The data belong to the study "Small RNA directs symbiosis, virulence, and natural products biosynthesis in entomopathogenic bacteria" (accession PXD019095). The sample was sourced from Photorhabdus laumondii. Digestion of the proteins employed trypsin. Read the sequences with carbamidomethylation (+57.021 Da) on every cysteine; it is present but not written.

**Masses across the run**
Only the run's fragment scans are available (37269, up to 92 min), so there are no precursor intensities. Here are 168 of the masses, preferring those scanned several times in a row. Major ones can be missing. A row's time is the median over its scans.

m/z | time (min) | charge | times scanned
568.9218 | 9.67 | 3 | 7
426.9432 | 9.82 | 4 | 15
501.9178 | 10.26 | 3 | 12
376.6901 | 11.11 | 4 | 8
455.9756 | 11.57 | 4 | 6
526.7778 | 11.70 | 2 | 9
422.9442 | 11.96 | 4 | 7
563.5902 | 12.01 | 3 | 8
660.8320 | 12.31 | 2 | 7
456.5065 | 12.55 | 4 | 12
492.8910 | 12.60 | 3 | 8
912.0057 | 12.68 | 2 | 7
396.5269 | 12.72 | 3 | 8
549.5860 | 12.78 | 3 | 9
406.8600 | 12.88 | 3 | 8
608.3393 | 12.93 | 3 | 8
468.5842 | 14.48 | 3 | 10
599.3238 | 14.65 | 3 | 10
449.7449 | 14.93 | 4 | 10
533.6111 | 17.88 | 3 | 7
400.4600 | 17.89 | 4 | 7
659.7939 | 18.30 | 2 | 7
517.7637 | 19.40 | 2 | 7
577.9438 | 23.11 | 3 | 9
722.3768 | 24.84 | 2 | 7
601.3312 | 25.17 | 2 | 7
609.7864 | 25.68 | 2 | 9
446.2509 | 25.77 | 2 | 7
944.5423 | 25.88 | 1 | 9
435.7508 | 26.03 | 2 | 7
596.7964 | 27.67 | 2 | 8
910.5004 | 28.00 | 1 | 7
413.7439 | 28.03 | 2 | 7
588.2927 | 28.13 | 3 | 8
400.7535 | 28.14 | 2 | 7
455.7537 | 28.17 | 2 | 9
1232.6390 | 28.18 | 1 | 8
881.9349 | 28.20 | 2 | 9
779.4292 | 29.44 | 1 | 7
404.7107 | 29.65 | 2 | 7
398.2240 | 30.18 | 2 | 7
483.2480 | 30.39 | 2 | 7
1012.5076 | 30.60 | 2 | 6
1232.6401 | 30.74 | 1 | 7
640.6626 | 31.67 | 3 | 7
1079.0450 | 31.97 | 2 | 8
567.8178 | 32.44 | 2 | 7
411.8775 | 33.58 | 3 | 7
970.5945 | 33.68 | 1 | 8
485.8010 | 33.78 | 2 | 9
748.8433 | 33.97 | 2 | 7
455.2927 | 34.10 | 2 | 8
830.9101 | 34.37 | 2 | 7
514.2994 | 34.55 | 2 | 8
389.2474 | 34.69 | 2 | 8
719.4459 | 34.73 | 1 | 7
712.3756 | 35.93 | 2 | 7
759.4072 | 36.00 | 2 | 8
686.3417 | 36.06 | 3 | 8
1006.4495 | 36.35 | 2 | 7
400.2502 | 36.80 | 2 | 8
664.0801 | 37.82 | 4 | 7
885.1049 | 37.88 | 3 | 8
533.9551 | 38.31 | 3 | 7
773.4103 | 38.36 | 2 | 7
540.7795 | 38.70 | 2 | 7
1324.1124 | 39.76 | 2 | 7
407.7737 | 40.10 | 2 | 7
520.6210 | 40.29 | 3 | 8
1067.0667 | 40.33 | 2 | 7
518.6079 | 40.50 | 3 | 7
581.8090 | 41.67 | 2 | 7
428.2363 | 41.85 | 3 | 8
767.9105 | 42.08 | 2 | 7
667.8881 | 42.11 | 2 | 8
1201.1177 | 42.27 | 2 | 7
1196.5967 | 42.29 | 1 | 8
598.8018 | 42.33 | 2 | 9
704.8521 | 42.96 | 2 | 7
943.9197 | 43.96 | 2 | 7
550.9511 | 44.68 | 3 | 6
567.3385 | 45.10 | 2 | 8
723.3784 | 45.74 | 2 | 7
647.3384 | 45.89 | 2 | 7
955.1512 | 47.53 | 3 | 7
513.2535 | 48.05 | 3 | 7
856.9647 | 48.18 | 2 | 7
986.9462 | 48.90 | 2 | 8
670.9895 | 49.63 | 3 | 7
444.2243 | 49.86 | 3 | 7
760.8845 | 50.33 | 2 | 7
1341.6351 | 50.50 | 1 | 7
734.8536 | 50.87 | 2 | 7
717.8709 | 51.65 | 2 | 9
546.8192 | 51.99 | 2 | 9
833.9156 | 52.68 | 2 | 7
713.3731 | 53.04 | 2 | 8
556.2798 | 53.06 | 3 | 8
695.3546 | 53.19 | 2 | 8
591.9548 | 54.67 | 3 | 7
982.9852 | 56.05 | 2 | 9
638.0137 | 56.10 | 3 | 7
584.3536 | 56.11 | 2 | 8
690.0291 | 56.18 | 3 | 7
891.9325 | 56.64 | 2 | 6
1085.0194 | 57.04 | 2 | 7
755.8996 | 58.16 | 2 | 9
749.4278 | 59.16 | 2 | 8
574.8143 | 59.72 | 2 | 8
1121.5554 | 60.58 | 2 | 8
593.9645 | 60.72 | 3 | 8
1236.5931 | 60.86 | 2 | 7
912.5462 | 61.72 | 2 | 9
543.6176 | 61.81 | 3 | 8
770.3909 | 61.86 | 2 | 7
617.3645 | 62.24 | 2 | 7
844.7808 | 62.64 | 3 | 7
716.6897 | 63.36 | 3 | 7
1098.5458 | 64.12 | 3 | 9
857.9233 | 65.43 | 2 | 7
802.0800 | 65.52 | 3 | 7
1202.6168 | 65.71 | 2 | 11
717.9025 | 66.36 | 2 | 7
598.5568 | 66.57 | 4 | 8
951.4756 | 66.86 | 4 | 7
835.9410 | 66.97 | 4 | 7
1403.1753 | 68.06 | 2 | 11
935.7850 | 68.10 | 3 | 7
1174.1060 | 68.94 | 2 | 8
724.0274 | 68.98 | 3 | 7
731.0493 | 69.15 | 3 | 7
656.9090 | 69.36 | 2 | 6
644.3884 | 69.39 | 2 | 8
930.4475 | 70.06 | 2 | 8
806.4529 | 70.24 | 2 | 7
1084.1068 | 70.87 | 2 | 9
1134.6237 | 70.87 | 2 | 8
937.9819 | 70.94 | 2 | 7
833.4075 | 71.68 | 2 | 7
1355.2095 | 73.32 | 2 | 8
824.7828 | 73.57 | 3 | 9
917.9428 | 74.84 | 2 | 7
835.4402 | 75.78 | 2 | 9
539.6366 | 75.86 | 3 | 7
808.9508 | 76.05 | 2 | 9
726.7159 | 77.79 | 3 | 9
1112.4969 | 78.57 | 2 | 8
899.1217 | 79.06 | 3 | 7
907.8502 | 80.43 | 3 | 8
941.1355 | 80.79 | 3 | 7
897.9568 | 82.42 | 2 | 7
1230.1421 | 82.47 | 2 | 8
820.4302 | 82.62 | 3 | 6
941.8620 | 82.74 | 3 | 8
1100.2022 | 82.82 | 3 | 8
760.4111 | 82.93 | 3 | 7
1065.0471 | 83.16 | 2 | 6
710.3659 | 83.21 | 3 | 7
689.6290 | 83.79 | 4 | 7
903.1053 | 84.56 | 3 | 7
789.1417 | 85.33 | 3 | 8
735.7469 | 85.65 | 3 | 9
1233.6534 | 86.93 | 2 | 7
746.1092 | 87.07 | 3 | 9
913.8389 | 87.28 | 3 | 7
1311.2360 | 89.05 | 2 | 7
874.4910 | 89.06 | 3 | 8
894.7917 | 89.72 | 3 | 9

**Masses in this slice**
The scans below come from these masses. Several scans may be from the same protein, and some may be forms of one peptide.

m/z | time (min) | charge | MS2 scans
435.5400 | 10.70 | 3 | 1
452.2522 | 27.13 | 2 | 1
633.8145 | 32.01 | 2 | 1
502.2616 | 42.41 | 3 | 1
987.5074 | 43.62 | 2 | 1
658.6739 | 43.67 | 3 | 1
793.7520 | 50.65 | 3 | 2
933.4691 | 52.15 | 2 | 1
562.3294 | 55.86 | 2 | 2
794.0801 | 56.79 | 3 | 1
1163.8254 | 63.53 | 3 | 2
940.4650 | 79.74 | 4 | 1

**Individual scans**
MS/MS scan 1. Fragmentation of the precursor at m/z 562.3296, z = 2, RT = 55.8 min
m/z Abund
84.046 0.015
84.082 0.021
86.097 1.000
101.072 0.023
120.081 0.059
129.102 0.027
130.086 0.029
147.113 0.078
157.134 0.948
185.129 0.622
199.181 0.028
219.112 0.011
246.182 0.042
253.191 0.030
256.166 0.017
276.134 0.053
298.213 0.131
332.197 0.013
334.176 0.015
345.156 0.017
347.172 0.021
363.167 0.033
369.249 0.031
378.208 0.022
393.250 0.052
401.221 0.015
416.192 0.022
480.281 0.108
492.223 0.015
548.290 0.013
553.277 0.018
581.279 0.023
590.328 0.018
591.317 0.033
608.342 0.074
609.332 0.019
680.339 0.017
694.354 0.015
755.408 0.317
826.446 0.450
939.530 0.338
Annotated peaks: y1 at 147.113, y2 at 246.182, y3 at 393.250, y4 at 480.281, y5 at 608.342, y6 at 755.408, y6^2 at 378.208, y7 at 826.446, y8 at 939.530, b2 at 185.129, b3 at 298.213, b4 at 369.249, y1-H2O at 129.102, y1-NH3 at 130.086, y5-H2O at 590.328, y5-NH3 at 591.317, a2 at 157.134, internal-AF at 219.112, internal-FQ at 276.134, internal-IAF at 332.197, internal-SFV at 334.176, internal-FQS-H2O at 345.156, internal-AFQ at 347.172, internal-FQS at 363.167, imm. Q-NH3 at 84.046, imm. K-NH3 at 84.082, imm. L/I at 86.097, imm. Q at 101.072, imm. F at 120.081
Hits:
1. AIIAFQSFVK (prob. 99%)
Source protein: Cell division coordinator CpoB (cpoB, A0A6L9JG67)

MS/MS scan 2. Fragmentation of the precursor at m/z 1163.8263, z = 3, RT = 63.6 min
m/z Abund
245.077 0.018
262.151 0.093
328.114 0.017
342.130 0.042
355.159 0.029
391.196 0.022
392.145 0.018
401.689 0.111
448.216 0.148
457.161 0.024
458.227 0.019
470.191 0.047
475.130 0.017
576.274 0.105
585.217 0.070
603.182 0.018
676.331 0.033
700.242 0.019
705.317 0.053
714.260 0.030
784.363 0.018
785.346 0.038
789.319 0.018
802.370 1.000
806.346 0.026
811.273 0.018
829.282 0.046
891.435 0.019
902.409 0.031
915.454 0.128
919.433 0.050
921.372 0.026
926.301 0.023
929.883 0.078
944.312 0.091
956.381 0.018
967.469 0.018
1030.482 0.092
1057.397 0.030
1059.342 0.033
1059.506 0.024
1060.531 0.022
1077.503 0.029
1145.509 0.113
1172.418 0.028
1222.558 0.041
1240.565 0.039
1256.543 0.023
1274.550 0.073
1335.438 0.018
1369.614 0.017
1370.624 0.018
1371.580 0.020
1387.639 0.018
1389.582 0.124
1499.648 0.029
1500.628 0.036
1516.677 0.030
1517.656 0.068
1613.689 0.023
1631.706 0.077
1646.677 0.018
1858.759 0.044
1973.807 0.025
Annotated peaks: y2 at 262.151, y3 at 391.196, y4 at 448.216, y5 at 576.274, y6 at 705.317, y7 at 802.370, y7^2 at 401.689, y8 at 915.454, y8^2 at 458.227, y9 at 1030.482, y10 at 1145.509, y11 at 1274.550, y12 at 1389.582, y14 at 1646.677, y16 at 1858.759, y16^2 at 929.883, b6 at 676.331, b8 at 919.433, b10 at 1077.503, b11 at 1240.565, b12 at 1387.639, b13 at 1516.677, b14 at 1631.706, y7-H2O at 784.363, y7-NH3 at 785.346, y11-H2O at 1256.543, y12-H2O at 1371.580, y16-NH3^2 at 921.372, b8-NH3 at 902.409, b11-H2O at 1222.558, b12-H2O at 1369.614, b13-NH3 at 1499.648, b14-H2O at 1613.689, a8 at 891.435, internal-ED at 245.077, internal-DPD at 328.114, internal-EDP at 342.130, internal-PEQ at 355.159, internal-FED at 392.145, internal-EDPD at 457.161, internal-PDEQ at 470.191, internal-DEDD at 475.130, internal-PDEQD at 585.217, internal-PDEQDE at 714.260, b12-H2O+i at 1370.624, b13-NH3+i at 1500.628
Hits:
1. IGINYDGWGTYFEDPDEQDEDDLPEQGESR (prob. 99%)
Source protein: Regulator of ribonuclease activity B (rraB, A0A6L9JM77)

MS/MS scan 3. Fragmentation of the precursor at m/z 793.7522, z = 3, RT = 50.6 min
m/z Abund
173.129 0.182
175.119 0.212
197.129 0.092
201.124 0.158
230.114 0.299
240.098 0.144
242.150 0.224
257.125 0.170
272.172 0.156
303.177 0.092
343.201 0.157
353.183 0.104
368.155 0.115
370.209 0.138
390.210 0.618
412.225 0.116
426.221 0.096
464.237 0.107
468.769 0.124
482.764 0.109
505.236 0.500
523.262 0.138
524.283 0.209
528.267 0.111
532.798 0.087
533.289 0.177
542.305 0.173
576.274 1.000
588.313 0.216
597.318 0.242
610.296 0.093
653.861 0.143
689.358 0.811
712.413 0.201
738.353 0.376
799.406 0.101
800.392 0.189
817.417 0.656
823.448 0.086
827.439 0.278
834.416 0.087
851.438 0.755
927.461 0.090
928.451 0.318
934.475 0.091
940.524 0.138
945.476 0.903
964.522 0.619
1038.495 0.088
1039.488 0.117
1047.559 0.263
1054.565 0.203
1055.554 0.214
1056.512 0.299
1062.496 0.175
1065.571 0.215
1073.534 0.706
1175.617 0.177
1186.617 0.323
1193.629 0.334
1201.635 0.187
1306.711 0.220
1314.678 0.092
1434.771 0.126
Annotated peaks: y1 at 175.119, y2 at 303.177, y3 at 390.210, y4 at 505.236, y5 at 576.274, y6 at 689.358, y7 at 817.417, y8 at 945.476, y9 at 1073.534, y10 at 1186.617, y11 at 1314.678, b2 at 201.124, b5 at 523.262, b6 at 610.296, b7 at 738.353, b8 at 851.438, b8^2 at 426.221, b9 at 964.522, b9^2 at 482.764, b10 at 1065.571, b10^2 at 533.289, b11 at 1193.629, b11^2 at 597.318, b12 at 1306.711, b12^2 at 653.861, b13 at 1434.771, y7-H2O at 799.406, y7-NH3 at 800.392, y8-H2O at 927.461, y8-NH3 at 928.451, y8-H2O^2 at 464.237, y9-NH3 at 1056.512, y9-H2O^2 at 528.267, b8-NH3 at 834.416, b10-H2O at 1047.559, b10-H2O^2 at 524.283, b11-H2O at 1175.617, b11-H2O^2 at 588.313, a2 at 173.129, a8 at 823.448, internal-TQ at 230.114, internal-QL at 242.150, internal-QQ at 257.125, internal-LTQ at 343.201, internal-QLQ at 370.209
Hits:
1. ISNAHSQLLTQLQQQLADSQR (prob. 99%)
Source protein: Cell division coordinator CpoB (cpoB, A0A6L9JG67)

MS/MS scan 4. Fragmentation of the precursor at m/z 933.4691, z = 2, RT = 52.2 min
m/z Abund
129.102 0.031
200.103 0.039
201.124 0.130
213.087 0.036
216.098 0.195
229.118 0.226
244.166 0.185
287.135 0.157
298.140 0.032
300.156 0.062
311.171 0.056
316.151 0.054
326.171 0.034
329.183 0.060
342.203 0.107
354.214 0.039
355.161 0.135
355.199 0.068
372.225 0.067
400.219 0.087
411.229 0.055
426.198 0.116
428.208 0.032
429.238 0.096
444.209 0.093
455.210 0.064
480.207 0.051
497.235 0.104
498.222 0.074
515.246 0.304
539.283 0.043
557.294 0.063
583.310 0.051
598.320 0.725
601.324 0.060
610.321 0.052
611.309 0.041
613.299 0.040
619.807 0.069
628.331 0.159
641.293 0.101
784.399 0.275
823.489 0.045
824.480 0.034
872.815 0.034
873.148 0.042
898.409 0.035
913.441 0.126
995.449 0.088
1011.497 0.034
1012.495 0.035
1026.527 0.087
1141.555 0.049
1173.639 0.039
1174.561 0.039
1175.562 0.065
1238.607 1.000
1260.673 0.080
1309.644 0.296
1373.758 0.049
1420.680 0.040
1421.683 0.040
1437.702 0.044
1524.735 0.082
Annotated peaks: y2 at 244.166, y3 at 372.225, y5 at 598.320, y6 at 784.399, y7 at 913.441, y8 at 1026.527, y9 at 1141.555, y10 at 1238.607, y10^2 at 619.807, y11 at 1309.644, y12 at 1437.702, y13 at 1524.735, b2 at 229.118, b3 at 342.203, b4 at 429.238, b5 at 557.294, b6 at 628.331, y1-H2O at 129.102, y3-H2O at 354.214, y3-NH3 at 355.199, y12-NH3 at 1420.680, b5-H2O at 539.283, b6-H2O at 610.321, b6-NH3 at 611.309, a2 at 201.124, internal-QA at 200.103, internal-PD at 213.087, internal-SQ at 216.098, internal-SQA at 287.135, internal-DIS-H2O at 298.140, internal-ISQ-H2O at 311.171, internal-DIS at 316.151, internal-PDI at 326.171, internal-ISQ at 329.183, internal-PEQ at 355.161, internal-ISQA at 400.219, internal-DISQ at 444.209, internal-PDIE at 455.210, internal-PDIEW at 641.293, y12-NH3+i at 1421.683
Hits:
1. IDISQAPDIEWPEQPK (prob. 99%)
Source protein: Tail fiber assembly protein (GPY51_10760, A0A6L9JJ79)

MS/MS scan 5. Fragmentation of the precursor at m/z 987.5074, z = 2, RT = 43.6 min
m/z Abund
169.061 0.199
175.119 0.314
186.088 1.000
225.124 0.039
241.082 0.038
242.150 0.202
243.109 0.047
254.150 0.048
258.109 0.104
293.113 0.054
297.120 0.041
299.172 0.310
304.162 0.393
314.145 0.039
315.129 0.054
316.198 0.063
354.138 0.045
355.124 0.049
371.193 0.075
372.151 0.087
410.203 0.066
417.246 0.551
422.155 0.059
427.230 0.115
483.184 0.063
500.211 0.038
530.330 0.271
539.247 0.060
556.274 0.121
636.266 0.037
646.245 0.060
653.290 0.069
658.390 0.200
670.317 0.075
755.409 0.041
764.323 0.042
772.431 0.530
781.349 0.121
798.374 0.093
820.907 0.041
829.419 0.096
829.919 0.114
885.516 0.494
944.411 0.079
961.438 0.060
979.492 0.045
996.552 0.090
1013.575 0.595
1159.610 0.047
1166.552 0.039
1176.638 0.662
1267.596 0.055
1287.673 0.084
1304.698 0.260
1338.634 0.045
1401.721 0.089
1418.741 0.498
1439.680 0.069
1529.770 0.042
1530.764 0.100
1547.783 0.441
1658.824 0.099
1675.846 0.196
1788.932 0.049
Annotated peaks: y1 at 175.119, y2 at 304.162, y3 at 417.246, y4 at 530.330, y5 at 658.390, y6 at 772.431, y7 at 885.516, y8 at 1013.575, y9 at 1176.638, y10 at 1304.698, y11 at 1418.741, y12 at 1547.783, y13 at 1675.846, y14 at 1788.932, b2 at 186.088, b3 at 299.172, b4 at 427.230, b5 at 556.274, b6 at 670.317, b7 at 798.374, b8 at 961.438, y6-NH3 at 755.409, y8-NH3 at 996.552, y9-NH3 at 1159.610, y10-NH3 at 1287.673, y11-NH3 at 1401.721, y12-H2O at 1529.770, y12-NH3 at 1530.764, y13-NH3 at 1658.824, y13-H2O^2 at 829.419, y13-NH3^2 at 829.919, b2-NH3 at 169.061, b4-NH3 at 410.203, b5-NH3 at 539.247, b6-NH3 at 653.290, b7-NH3 at 781.349, b8-NH3 at 944.411, internal-QI at 242.150, internal-NQ at 243.109, internal-QE at 258.109, internal-QEN-H2O at 354.138, internal-IQE at 371.193, internal-QEN at 372.151, internal-QENQ at 500.211
Hits:
1. GQIQENQYQLNQIIER (prob. 99%)
Source protein: Cell division coordinator CpoB (cpoB, A0A6L9JG67)

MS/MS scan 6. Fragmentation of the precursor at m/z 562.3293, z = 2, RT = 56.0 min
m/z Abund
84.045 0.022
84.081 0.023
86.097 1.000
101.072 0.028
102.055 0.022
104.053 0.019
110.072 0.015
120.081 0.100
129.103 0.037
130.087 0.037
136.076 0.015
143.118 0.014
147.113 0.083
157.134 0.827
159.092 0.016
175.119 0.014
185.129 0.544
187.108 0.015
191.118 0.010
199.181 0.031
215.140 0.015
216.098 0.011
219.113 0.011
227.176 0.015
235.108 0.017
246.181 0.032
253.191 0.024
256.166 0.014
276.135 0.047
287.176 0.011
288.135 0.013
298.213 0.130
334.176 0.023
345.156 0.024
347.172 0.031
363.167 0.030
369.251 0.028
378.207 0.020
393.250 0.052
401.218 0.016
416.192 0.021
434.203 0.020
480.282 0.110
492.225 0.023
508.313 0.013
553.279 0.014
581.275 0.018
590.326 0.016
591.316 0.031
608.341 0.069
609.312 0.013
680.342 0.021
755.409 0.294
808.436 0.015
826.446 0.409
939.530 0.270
The same precursor as scan 1 and at about the same time. The peaks in common include scan 1's y2, y3, y4, y5, y6, y6^2, y7 and y8.
Annotated peaks: y1 at 147.113, y2 at 246.181, y3 at 393.250, y4 at 480.282, y5 at 608.341, y6 at 755.409, y6^2 at 378.207, y7 at 826.446, y8 at 939.530, b2 at 185.129, b3 at 298.213, b4 at 369.251, y1-H2O at 129.103, y1-NH3 at 130.087, y5-H2O at 590.326, y5-NH3 at 591.316, y7-H2O at 808.436, a2 at 157.134, internal-AF-CO at 191.118, internal-II-CO at 199.181, internal-QS at 216.098, internal-AF at 219.113, internal-II at 227.176, internal-SF at 235.108, internal-FQ at 276.135, internal-SFV at 334.176, internal-FQS-H2O at 345.156, internal-AFQ at 347.172, internal-FQS at 363.167, internal-AFQS at 434.203, imm. Q-NH3 at 84.045, imm. K-NH3 at 84.081, imm. L/I at 86.097, imm. Q at 101.072, imm. F at 120.081
Hits:
1. AIIAFQSFVK (prob. 99%)
Source protein: Cell division coordinator CpoB (cpoB, A0A6L9JG67)

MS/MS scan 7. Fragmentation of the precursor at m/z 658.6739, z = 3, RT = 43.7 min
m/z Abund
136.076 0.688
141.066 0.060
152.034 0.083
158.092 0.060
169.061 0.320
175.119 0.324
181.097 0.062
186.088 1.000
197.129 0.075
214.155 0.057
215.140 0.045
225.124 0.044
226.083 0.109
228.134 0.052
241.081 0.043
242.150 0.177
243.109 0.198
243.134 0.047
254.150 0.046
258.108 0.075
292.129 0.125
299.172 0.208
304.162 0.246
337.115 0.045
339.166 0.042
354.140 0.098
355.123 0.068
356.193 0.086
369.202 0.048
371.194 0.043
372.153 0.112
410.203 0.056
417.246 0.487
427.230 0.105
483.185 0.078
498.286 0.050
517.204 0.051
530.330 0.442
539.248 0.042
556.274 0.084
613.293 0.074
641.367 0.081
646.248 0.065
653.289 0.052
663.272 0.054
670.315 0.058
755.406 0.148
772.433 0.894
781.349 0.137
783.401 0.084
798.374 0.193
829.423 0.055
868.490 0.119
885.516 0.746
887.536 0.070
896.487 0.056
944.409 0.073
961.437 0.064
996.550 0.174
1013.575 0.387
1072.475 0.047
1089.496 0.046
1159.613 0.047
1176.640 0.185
The same neutral mass as scan 5, in a different charge state and at about the same time. The peaks in common include that scan's y1, y2, y3, y4, y6, y7, y8 and y9.
Annotated peaks: y1 at 175.119, y2 at 304.162, y3 at 417.246, y4 at 530.330, y6 at 772.433, y7 at 885.516, y8 at 1013.575, y9 at 1176.640, b2 at 186.088, b3 at 299.172, b4 at 427.230, b5 at 556.274, b6 at 670.315, b7 at 798.374, b8 at 961.437, b9 at 1089.496, y5-NH3 at 641.367, y6-NH3 at 755.406, y7-NH3 at 868.490, y8-NH3 at 996.550, y8-H2O^2 at 498.286, y9-NH3 at 1159.613, y13-H2O^2 at 829.423, b2-NH3 at 169.061, b4-NH3 at 410.203, b5-NH3 at 539.248, b6-NH3 at 653.289, b7-NH3 at 781.349, b8-NH3 at 944.409, b9-NH3 at 1072.475, a2 at 158.092, internal-QI-CO at 214.155, internal-IE-CO at 215.140, internal-IE-H2O at 225.124, internal-LN at 228.134, internal-QI at 242.150, internal-NQ at 243.109, internal-IE at 243.134, internal-QE at 258.108, internal-QY at 292.129, internal-QEN-H2O at 354.140, internal-QLN at 356.193, internal-IQE at 371.194, internal-QEN at 372.153, imm. Y at 136.076
Hits:
1. GQIQENQYQLNQIIER (prob. 99%)
Source protein: Cell division coordinator CpoB (cpoB, A0A6L9JG67)

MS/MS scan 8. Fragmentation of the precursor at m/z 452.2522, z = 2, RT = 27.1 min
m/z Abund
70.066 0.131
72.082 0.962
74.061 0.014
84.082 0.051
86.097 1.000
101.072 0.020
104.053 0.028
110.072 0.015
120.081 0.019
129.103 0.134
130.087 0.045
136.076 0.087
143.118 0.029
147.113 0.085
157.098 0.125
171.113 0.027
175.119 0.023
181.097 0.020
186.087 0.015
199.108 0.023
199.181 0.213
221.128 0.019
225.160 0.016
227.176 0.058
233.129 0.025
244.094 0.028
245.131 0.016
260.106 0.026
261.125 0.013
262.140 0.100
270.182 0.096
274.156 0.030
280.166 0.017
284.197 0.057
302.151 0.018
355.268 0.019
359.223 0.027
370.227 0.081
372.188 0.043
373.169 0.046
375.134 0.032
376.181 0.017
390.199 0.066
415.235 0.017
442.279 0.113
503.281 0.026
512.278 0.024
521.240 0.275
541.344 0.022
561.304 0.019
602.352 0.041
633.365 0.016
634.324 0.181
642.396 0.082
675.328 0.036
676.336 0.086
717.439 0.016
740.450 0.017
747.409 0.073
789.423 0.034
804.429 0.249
Annotated peaks: y1 at 147.113, y2 at 262.140, y3 at 390.199, y4 at 521.240, y4^2 at 261.125, y5 at 634.324, y6 at 747.409, y7 at 804.429, b2 at 157.098, b3 at 270.182, y1-NH3 at 130.087, y3-H2O at 372.188, y3-NH3 at 373.169, a2 at 129.103, internal-GL-CO at 143.118, internal-GL at 171.113, internal-LI-CO at 199.181, internal-LI at 227.176, internal-QD at 244.094, internal-IM at 245.131, internal-MQ at 260.106, internal-GLI at 284.197, internal-MQD at 375.134, internal-GLIM at 415.235, imm. V at 72.082, imm. K-NH3 at 84.082, imm. L/I at 86.097, imm. Q at 101.072, imm. M at 104.053
Hits:
1. VGLIMQDK (prob. 99%)
Source protein: Cell division coordinator CpoB (cpoB, A0A6L9JG67)

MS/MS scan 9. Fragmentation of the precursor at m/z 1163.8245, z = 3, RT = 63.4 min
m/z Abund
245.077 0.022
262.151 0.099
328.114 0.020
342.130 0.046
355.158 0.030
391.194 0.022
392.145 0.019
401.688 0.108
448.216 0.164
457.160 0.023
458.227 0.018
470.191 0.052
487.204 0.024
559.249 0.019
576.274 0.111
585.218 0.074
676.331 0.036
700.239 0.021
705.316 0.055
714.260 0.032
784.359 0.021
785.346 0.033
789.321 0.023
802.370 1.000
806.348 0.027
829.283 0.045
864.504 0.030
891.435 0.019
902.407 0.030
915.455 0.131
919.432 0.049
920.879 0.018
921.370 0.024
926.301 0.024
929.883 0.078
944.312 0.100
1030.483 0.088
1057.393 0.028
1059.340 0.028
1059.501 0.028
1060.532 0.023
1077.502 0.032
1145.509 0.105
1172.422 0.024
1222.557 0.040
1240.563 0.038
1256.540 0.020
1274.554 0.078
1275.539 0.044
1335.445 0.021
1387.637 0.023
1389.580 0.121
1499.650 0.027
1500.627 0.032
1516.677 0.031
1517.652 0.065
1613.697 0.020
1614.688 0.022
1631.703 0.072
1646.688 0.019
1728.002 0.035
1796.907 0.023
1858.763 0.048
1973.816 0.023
The same precursor as scan 2 and at about the same time. Recurring here: that scan's y8^2, y9, y10, y11, y12, y14, y16 and y16^2.
Annotated peaks: y2 at 262.151, y3 at 391.194, y4 at 448.216, y5 at 576.274, y6 at 705.316, y7 at 802.370, y7^2 at 401.688, y8 at 915.455, y8^2 at 458.227, y9 at 1030.483, y10 at 1145.509, y11 at 1274.554, y12 at 1389.580, y14 at 1646.688, y16 at 1858.763, y16^2 at 929.883, b6 at 676.331, b8 at 919.432, b10 at 1077.502, b11 at 1240.563, b12 at 1387.637, b13 at 1516.677, b14 at 1631.703, y5-NH3 at 559.249, y7-H2O at 784.359, y7-NH3 at 785.346, y11-H2O at 1256.540, y16-H2O^2 at 920.879, y16-NH3^2 at 921.370, b8-NH3 at 902.407, b11-H2O at 1222.557, b13-NH3 at 1499.650, b14-H2O at 1613.697, b14-NH3 at 1614.688, a8 at 891.435, internal-ED at 245.077, internal-DPD at 328.114, internal-EDP at 342.130, internal-PEQ at 355.158, internal-FED at 392.145, internal-EDPD at 457.160, internal-PDEQ at 470.191, internal-PDEQD at 585.218, internal-PDEQDE at 714.260, y11+i at 1275.539
Hits:
1. IGINYDGWGTYFEDPDEQDEDDLPEQGESR (prob. 99%)
Source protein: Regulator of ribonuclease activity B (rraB, A0A6L9JM77)

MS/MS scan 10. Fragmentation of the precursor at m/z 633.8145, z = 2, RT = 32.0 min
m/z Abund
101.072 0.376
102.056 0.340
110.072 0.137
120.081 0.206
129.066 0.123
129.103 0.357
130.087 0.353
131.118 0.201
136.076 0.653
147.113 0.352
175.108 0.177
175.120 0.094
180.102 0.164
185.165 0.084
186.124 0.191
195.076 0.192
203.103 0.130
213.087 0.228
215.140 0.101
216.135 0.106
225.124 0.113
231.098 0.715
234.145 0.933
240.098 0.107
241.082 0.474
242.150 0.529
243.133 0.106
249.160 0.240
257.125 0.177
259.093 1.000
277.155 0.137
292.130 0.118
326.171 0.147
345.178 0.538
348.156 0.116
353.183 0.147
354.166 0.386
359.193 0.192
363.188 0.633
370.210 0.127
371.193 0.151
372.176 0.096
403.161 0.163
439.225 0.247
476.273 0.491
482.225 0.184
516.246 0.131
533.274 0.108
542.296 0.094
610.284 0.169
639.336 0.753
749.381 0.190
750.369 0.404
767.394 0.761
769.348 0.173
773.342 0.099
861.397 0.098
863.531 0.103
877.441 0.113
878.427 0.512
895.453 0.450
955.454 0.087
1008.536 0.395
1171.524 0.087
Annotated peaks: y1 at 147.113, y2 at 234.145, y3 at 363.188, y4 at 476.273, y5 at 639.336, y6 at 767.394, y7 at 895.453, y8 at 1008.536, b2 at 259.093, b3 at 372.176, y1-H2O at 129.103, y1-NH3 at 130.087, y2-H2O at 216.135, y3-H2O at 345.178, y6-H2O at 749.381, y6-NH3 at 750.369, y7-H2O at 877.441, y7-NH3 at 878.427, y7-H2O^2 at 439.225, b2-H2O at 241.082, b3-H2O at 354.166, b4-H2O at 482.225, b5-H2O at 610.284, b6-H2O at 773.342, a1 at 102.056, a2 at 231.098, internal-EL-CO at 215.140, internal-EL-H2O at 225.124, internal-LQ at 242.150, internal-EL at 243.133, internal-YI-CO at 249.160, internal-QQ at 257.125, internal-YI at 277.155, internal-QY at 292.130, internal-ELQ-H2O at 353.183, internal-LQQ at 370.210, internal-ELQ at 371.193, internal-LQQY at 533.274, imm. Q at 101.072, imm. Y at 136.076
Hits:
1. EELQQYIESK (prob. 99%)
Source protein: Tail fiber assembly protein (GPY51_10760, A0A6L9JJ79)

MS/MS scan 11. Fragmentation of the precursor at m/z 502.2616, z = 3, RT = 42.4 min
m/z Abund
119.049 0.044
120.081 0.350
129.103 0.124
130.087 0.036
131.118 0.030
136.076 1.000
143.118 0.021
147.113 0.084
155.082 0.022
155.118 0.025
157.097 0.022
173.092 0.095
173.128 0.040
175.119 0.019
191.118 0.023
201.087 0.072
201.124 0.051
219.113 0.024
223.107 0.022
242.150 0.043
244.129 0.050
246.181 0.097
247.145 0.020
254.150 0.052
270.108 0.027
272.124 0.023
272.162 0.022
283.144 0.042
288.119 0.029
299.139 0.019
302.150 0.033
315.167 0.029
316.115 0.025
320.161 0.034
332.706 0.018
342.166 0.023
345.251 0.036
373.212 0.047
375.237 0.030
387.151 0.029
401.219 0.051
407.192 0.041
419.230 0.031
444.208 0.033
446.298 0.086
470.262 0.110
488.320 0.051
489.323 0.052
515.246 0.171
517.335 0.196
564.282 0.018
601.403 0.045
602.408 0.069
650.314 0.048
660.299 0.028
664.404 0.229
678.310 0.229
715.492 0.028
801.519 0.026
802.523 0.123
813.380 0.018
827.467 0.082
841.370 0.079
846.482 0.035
Annotated peaks: y1 at 147.113, y2 at 246.181, y3 at 345.251, y3^2 at 173.128, y4 at 446.298, y5 at 517.335, y6 at 664.404, y6^2 at 332.706, y7 at 827.467, b2 at 244.129, b4 at 444.208, b5 at 515.246, b6 at 678.310, b7 at 841.370, y1-H2O at 129.103, y1-NH3 at 130.087, b6-H2O at 660.299, a6 at 650.314, a7 at 813.380, internal-AT-H2O at 155.082, internal-AT at 173.092, internal-FA-CO at 191.118, internal-TV at 201.124, internal-FA at 219.113, internal-ATV-H2O at 254.150, internal-EAA at 272.124, internal-ATV at 272.162, internal-FAT-H2O at 302.150, internal-DEA at 316.115, internal-FAT at 320.161, internal-DEAA at 387.151, internal-FATV at 419.230, imm. F at 120.081, imm. Y at 136.076
Hits:
1. KDEAAYYFATVVK (prob. 99%)
Source protein: Cell division coordinator CpoB (cpoB, A0A6L9JG67)
Probable second peptide in the scan: AESLLIISR, charge 2, m/z 501.30; its peaks: y1 at 175.119, b2 at 201.087, b3 at 288.119, y3 at 375.237, y4 at 488.320, y5 at 601.403, y7 at 801.519

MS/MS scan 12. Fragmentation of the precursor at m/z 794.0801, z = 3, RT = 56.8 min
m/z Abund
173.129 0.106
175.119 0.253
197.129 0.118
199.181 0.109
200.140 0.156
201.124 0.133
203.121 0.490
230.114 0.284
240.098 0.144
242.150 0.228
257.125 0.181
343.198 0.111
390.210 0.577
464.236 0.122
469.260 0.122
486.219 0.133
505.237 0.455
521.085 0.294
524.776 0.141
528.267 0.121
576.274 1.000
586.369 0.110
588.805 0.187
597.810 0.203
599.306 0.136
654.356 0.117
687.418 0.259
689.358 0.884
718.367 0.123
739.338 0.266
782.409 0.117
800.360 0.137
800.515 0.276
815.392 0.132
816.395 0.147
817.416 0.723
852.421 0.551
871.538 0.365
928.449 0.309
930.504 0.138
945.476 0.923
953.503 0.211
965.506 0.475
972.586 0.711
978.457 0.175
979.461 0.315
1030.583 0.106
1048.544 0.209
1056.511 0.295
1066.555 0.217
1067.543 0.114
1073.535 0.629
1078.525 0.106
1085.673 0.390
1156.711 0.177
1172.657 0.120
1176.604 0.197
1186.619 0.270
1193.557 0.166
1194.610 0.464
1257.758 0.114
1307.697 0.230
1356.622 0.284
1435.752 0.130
Compared with scan 3, the neutral mass is about 0.98 Da heavier. Recurring here: scan 3's y3, y4, y5, y6, y7, y8, y9 and y10. Moved by the same mass: that scan's b7 to 739.338, b8 to 852.421, b9 to 965.506, b10 to 1066.555, b11 to 1194.610.
Annotated peaks: y1 at 175.119, y3 at 390.210, y4 at 505.237, y5 at 576.274, y6 at 689.358, y7 at 817.416, y8 at 945.476, y9 at 1073.535, y10 at 1186.619, b2 at 201.124, b7 at 739.338, b8 at 852.421, b9 at 965.506, b10 at 1066.555, b11 at 1194.610, b11^2 at 597.810, b12 at 1307.697, b12^2 at 654.356, b13 at 1435.752, b14^2 at 782.409, y8-NH3 at 928.449, y8-H2O^2 at 464.236, y9-NH3 at 1056.511, y9-H2O^2 at 528.267, b10-H2O at 1048.544, b10-H2O^2 at 524.776, b11-H2O at 1176.604, b11-H2O^2 at 588.805, a2 at 173.129, internal-TQ at 230.114, internal-QL at 242.150, internal-QQ at 257.125, internal-LTQ at 343.198, b10+i at 1067.543
Hits:
1. ISN(deam)AHSQLLTQLQQQLADSQR (prob. 80%)
2. ISNAHSQ(deam)LLTQLQQQLADSQR (prob. 15%)
The doubt is over which residue is modified.
Source protein: Cell division coordinator CpoB (cpoB, A0A6L9JG67)

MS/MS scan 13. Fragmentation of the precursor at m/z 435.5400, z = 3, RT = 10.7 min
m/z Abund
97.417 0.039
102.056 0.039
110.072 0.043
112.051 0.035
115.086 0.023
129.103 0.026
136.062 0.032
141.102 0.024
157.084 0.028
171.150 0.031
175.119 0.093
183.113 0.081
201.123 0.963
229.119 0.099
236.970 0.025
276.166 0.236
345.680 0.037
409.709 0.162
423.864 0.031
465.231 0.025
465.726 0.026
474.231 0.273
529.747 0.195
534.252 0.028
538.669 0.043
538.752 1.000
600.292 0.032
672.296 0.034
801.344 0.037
Annotated peaks: y1 at 175.119, y2 at 276.166, y4 at 534.252, y5^2 at 345.680, y6^2 at 409.709, y7^2 at 474.231, y8^2 at 538.752, b2 at 229.119, y8-H2O^2 at 529.747, a2 at 201.123, imm. E at 102.056
Hits:
1. DLEEQREETR (prob. 99%)
Source protein: Regulator of ribonuclease activity B (rraB, A0A6L9JM77)

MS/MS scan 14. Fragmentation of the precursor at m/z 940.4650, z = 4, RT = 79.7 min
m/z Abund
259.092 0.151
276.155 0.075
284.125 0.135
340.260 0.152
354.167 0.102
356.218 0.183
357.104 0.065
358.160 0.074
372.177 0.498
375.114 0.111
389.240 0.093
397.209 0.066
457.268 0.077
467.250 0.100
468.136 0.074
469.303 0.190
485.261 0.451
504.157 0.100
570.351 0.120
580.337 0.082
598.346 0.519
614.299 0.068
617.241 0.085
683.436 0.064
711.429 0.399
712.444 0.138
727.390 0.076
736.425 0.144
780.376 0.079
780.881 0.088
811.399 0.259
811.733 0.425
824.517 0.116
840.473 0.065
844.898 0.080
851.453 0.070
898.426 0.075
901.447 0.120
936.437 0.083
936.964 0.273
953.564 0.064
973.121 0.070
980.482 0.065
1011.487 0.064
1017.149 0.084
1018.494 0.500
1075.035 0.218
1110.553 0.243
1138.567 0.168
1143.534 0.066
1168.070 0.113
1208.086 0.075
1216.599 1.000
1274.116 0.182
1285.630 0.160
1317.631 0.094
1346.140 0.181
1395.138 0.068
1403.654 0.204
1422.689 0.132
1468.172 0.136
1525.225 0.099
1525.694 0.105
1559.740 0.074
Annotated peaks: y2 at 276.155, y3 at 389.240, y6 at 736.425, y7 at 851.453, y8 at 980.482, y10 at 1138.567, y11 at 1285.630, y12 at 1422.689, y13 at 1559.740, y13^2 at 780.376, y14^2 at 844.898, y15^2 at 901.447, y16^2 at 936.964, y17^2 at 1018.494, y18^2 at 1075.035, y19^2 at 1110.553, y20^2 at 1168.070, y21^2 at 1216.599, y21^3 at 811.399, y22^2 at 1274.116, y23^2 at 1317.631, y24^2 at 1346.140, y25^2 at 1403.654, y26^2 at 1468.172, b3 at 340.260, b4 at 469.303, b5 at 598.346, b6 at 711.429, b7 at 824.517, b8 at 953.564, y21-NH3^2 at 1208.086, y25-NH3^2 at 1395.138, b5-H2O at 580.337, a5 at 570.351, a6 at 683.436, internal-EE at 259.092, internal-PDA at 284.125, internal-IEE-H2O at 354.167, internal-IIE at 356.218, internal-LED at 358.160, internal-IEE at 372.177, internal-DGSD at 375.114, internal-PDAL at 397.209, internal-IIEE at 485.261, b6+i at 712.444, y13^2+i at 780.881, y21^3+i at 811.733
Hits:
1. LIIEELLEDGSDPDALYAIEHHFSAEDFSLLEK (prob. 99%)
Source protein: Regulator of ribonuclease activity B (rraB, A0A6L9JM77)

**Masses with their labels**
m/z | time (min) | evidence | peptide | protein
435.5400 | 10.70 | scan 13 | DLEEQREETR | rraB
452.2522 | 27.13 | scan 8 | VGLIMQDK | cpoB
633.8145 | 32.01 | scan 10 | EELQQYIESK | Tail fiber assembly protein (A0A6L9JJ79)
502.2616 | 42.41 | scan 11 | KDEAAYYFATVVK | cpoB
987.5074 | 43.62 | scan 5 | GQIQENQYQLNQIIER | cpoB
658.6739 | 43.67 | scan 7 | GQIQENQYQLNQIIER | cpoB
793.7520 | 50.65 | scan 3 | ISNAHSQLLTQLQQQLADSQR | cpoB
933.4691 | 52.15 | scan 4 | IDISQAPDIEWPEQPK | Tail fiber assembly protein (A0A6L9JJ79)
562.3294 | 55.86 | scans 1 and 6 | AIIAFQSFVK | cpoB
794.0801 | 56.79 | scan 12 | ISN(deam)AHSQLLTQLQQQLADSQR (site uncertain) | cpoB
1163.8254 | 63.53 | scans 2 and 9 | IGINYDGWGTYFEDPDEQDEDDLPEQGESR | rraB
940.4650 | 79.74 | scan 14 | LIIEELLEDGSDPDALYAIEHHFSAEDFSLLEK | rraB

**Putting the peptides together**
- Scans 1, 3, 5, 6, 7, 8, 11 and 12: 5 peptides of Cell division coordinator CpoB (cpoB, A0A6L9JG67). These scans cover residues 48-68, 75-90, 157-166, 191-203 and 218-225 of its 258 residues.
- Scans 2, 9, 13 and 14: 3 peptides of Regulator of ribonuclease activity B (rraB, A0A6L9JM77). These scans cover residues 6-48 and 104-133 of its 135 residues.
- Scans 4 and 10: 2 peptides of Tail fiber assembly protein (GPY51_10760, A0A6L9JJ79). These scans cover residues 71-80 and 125-140 of its 140 residues.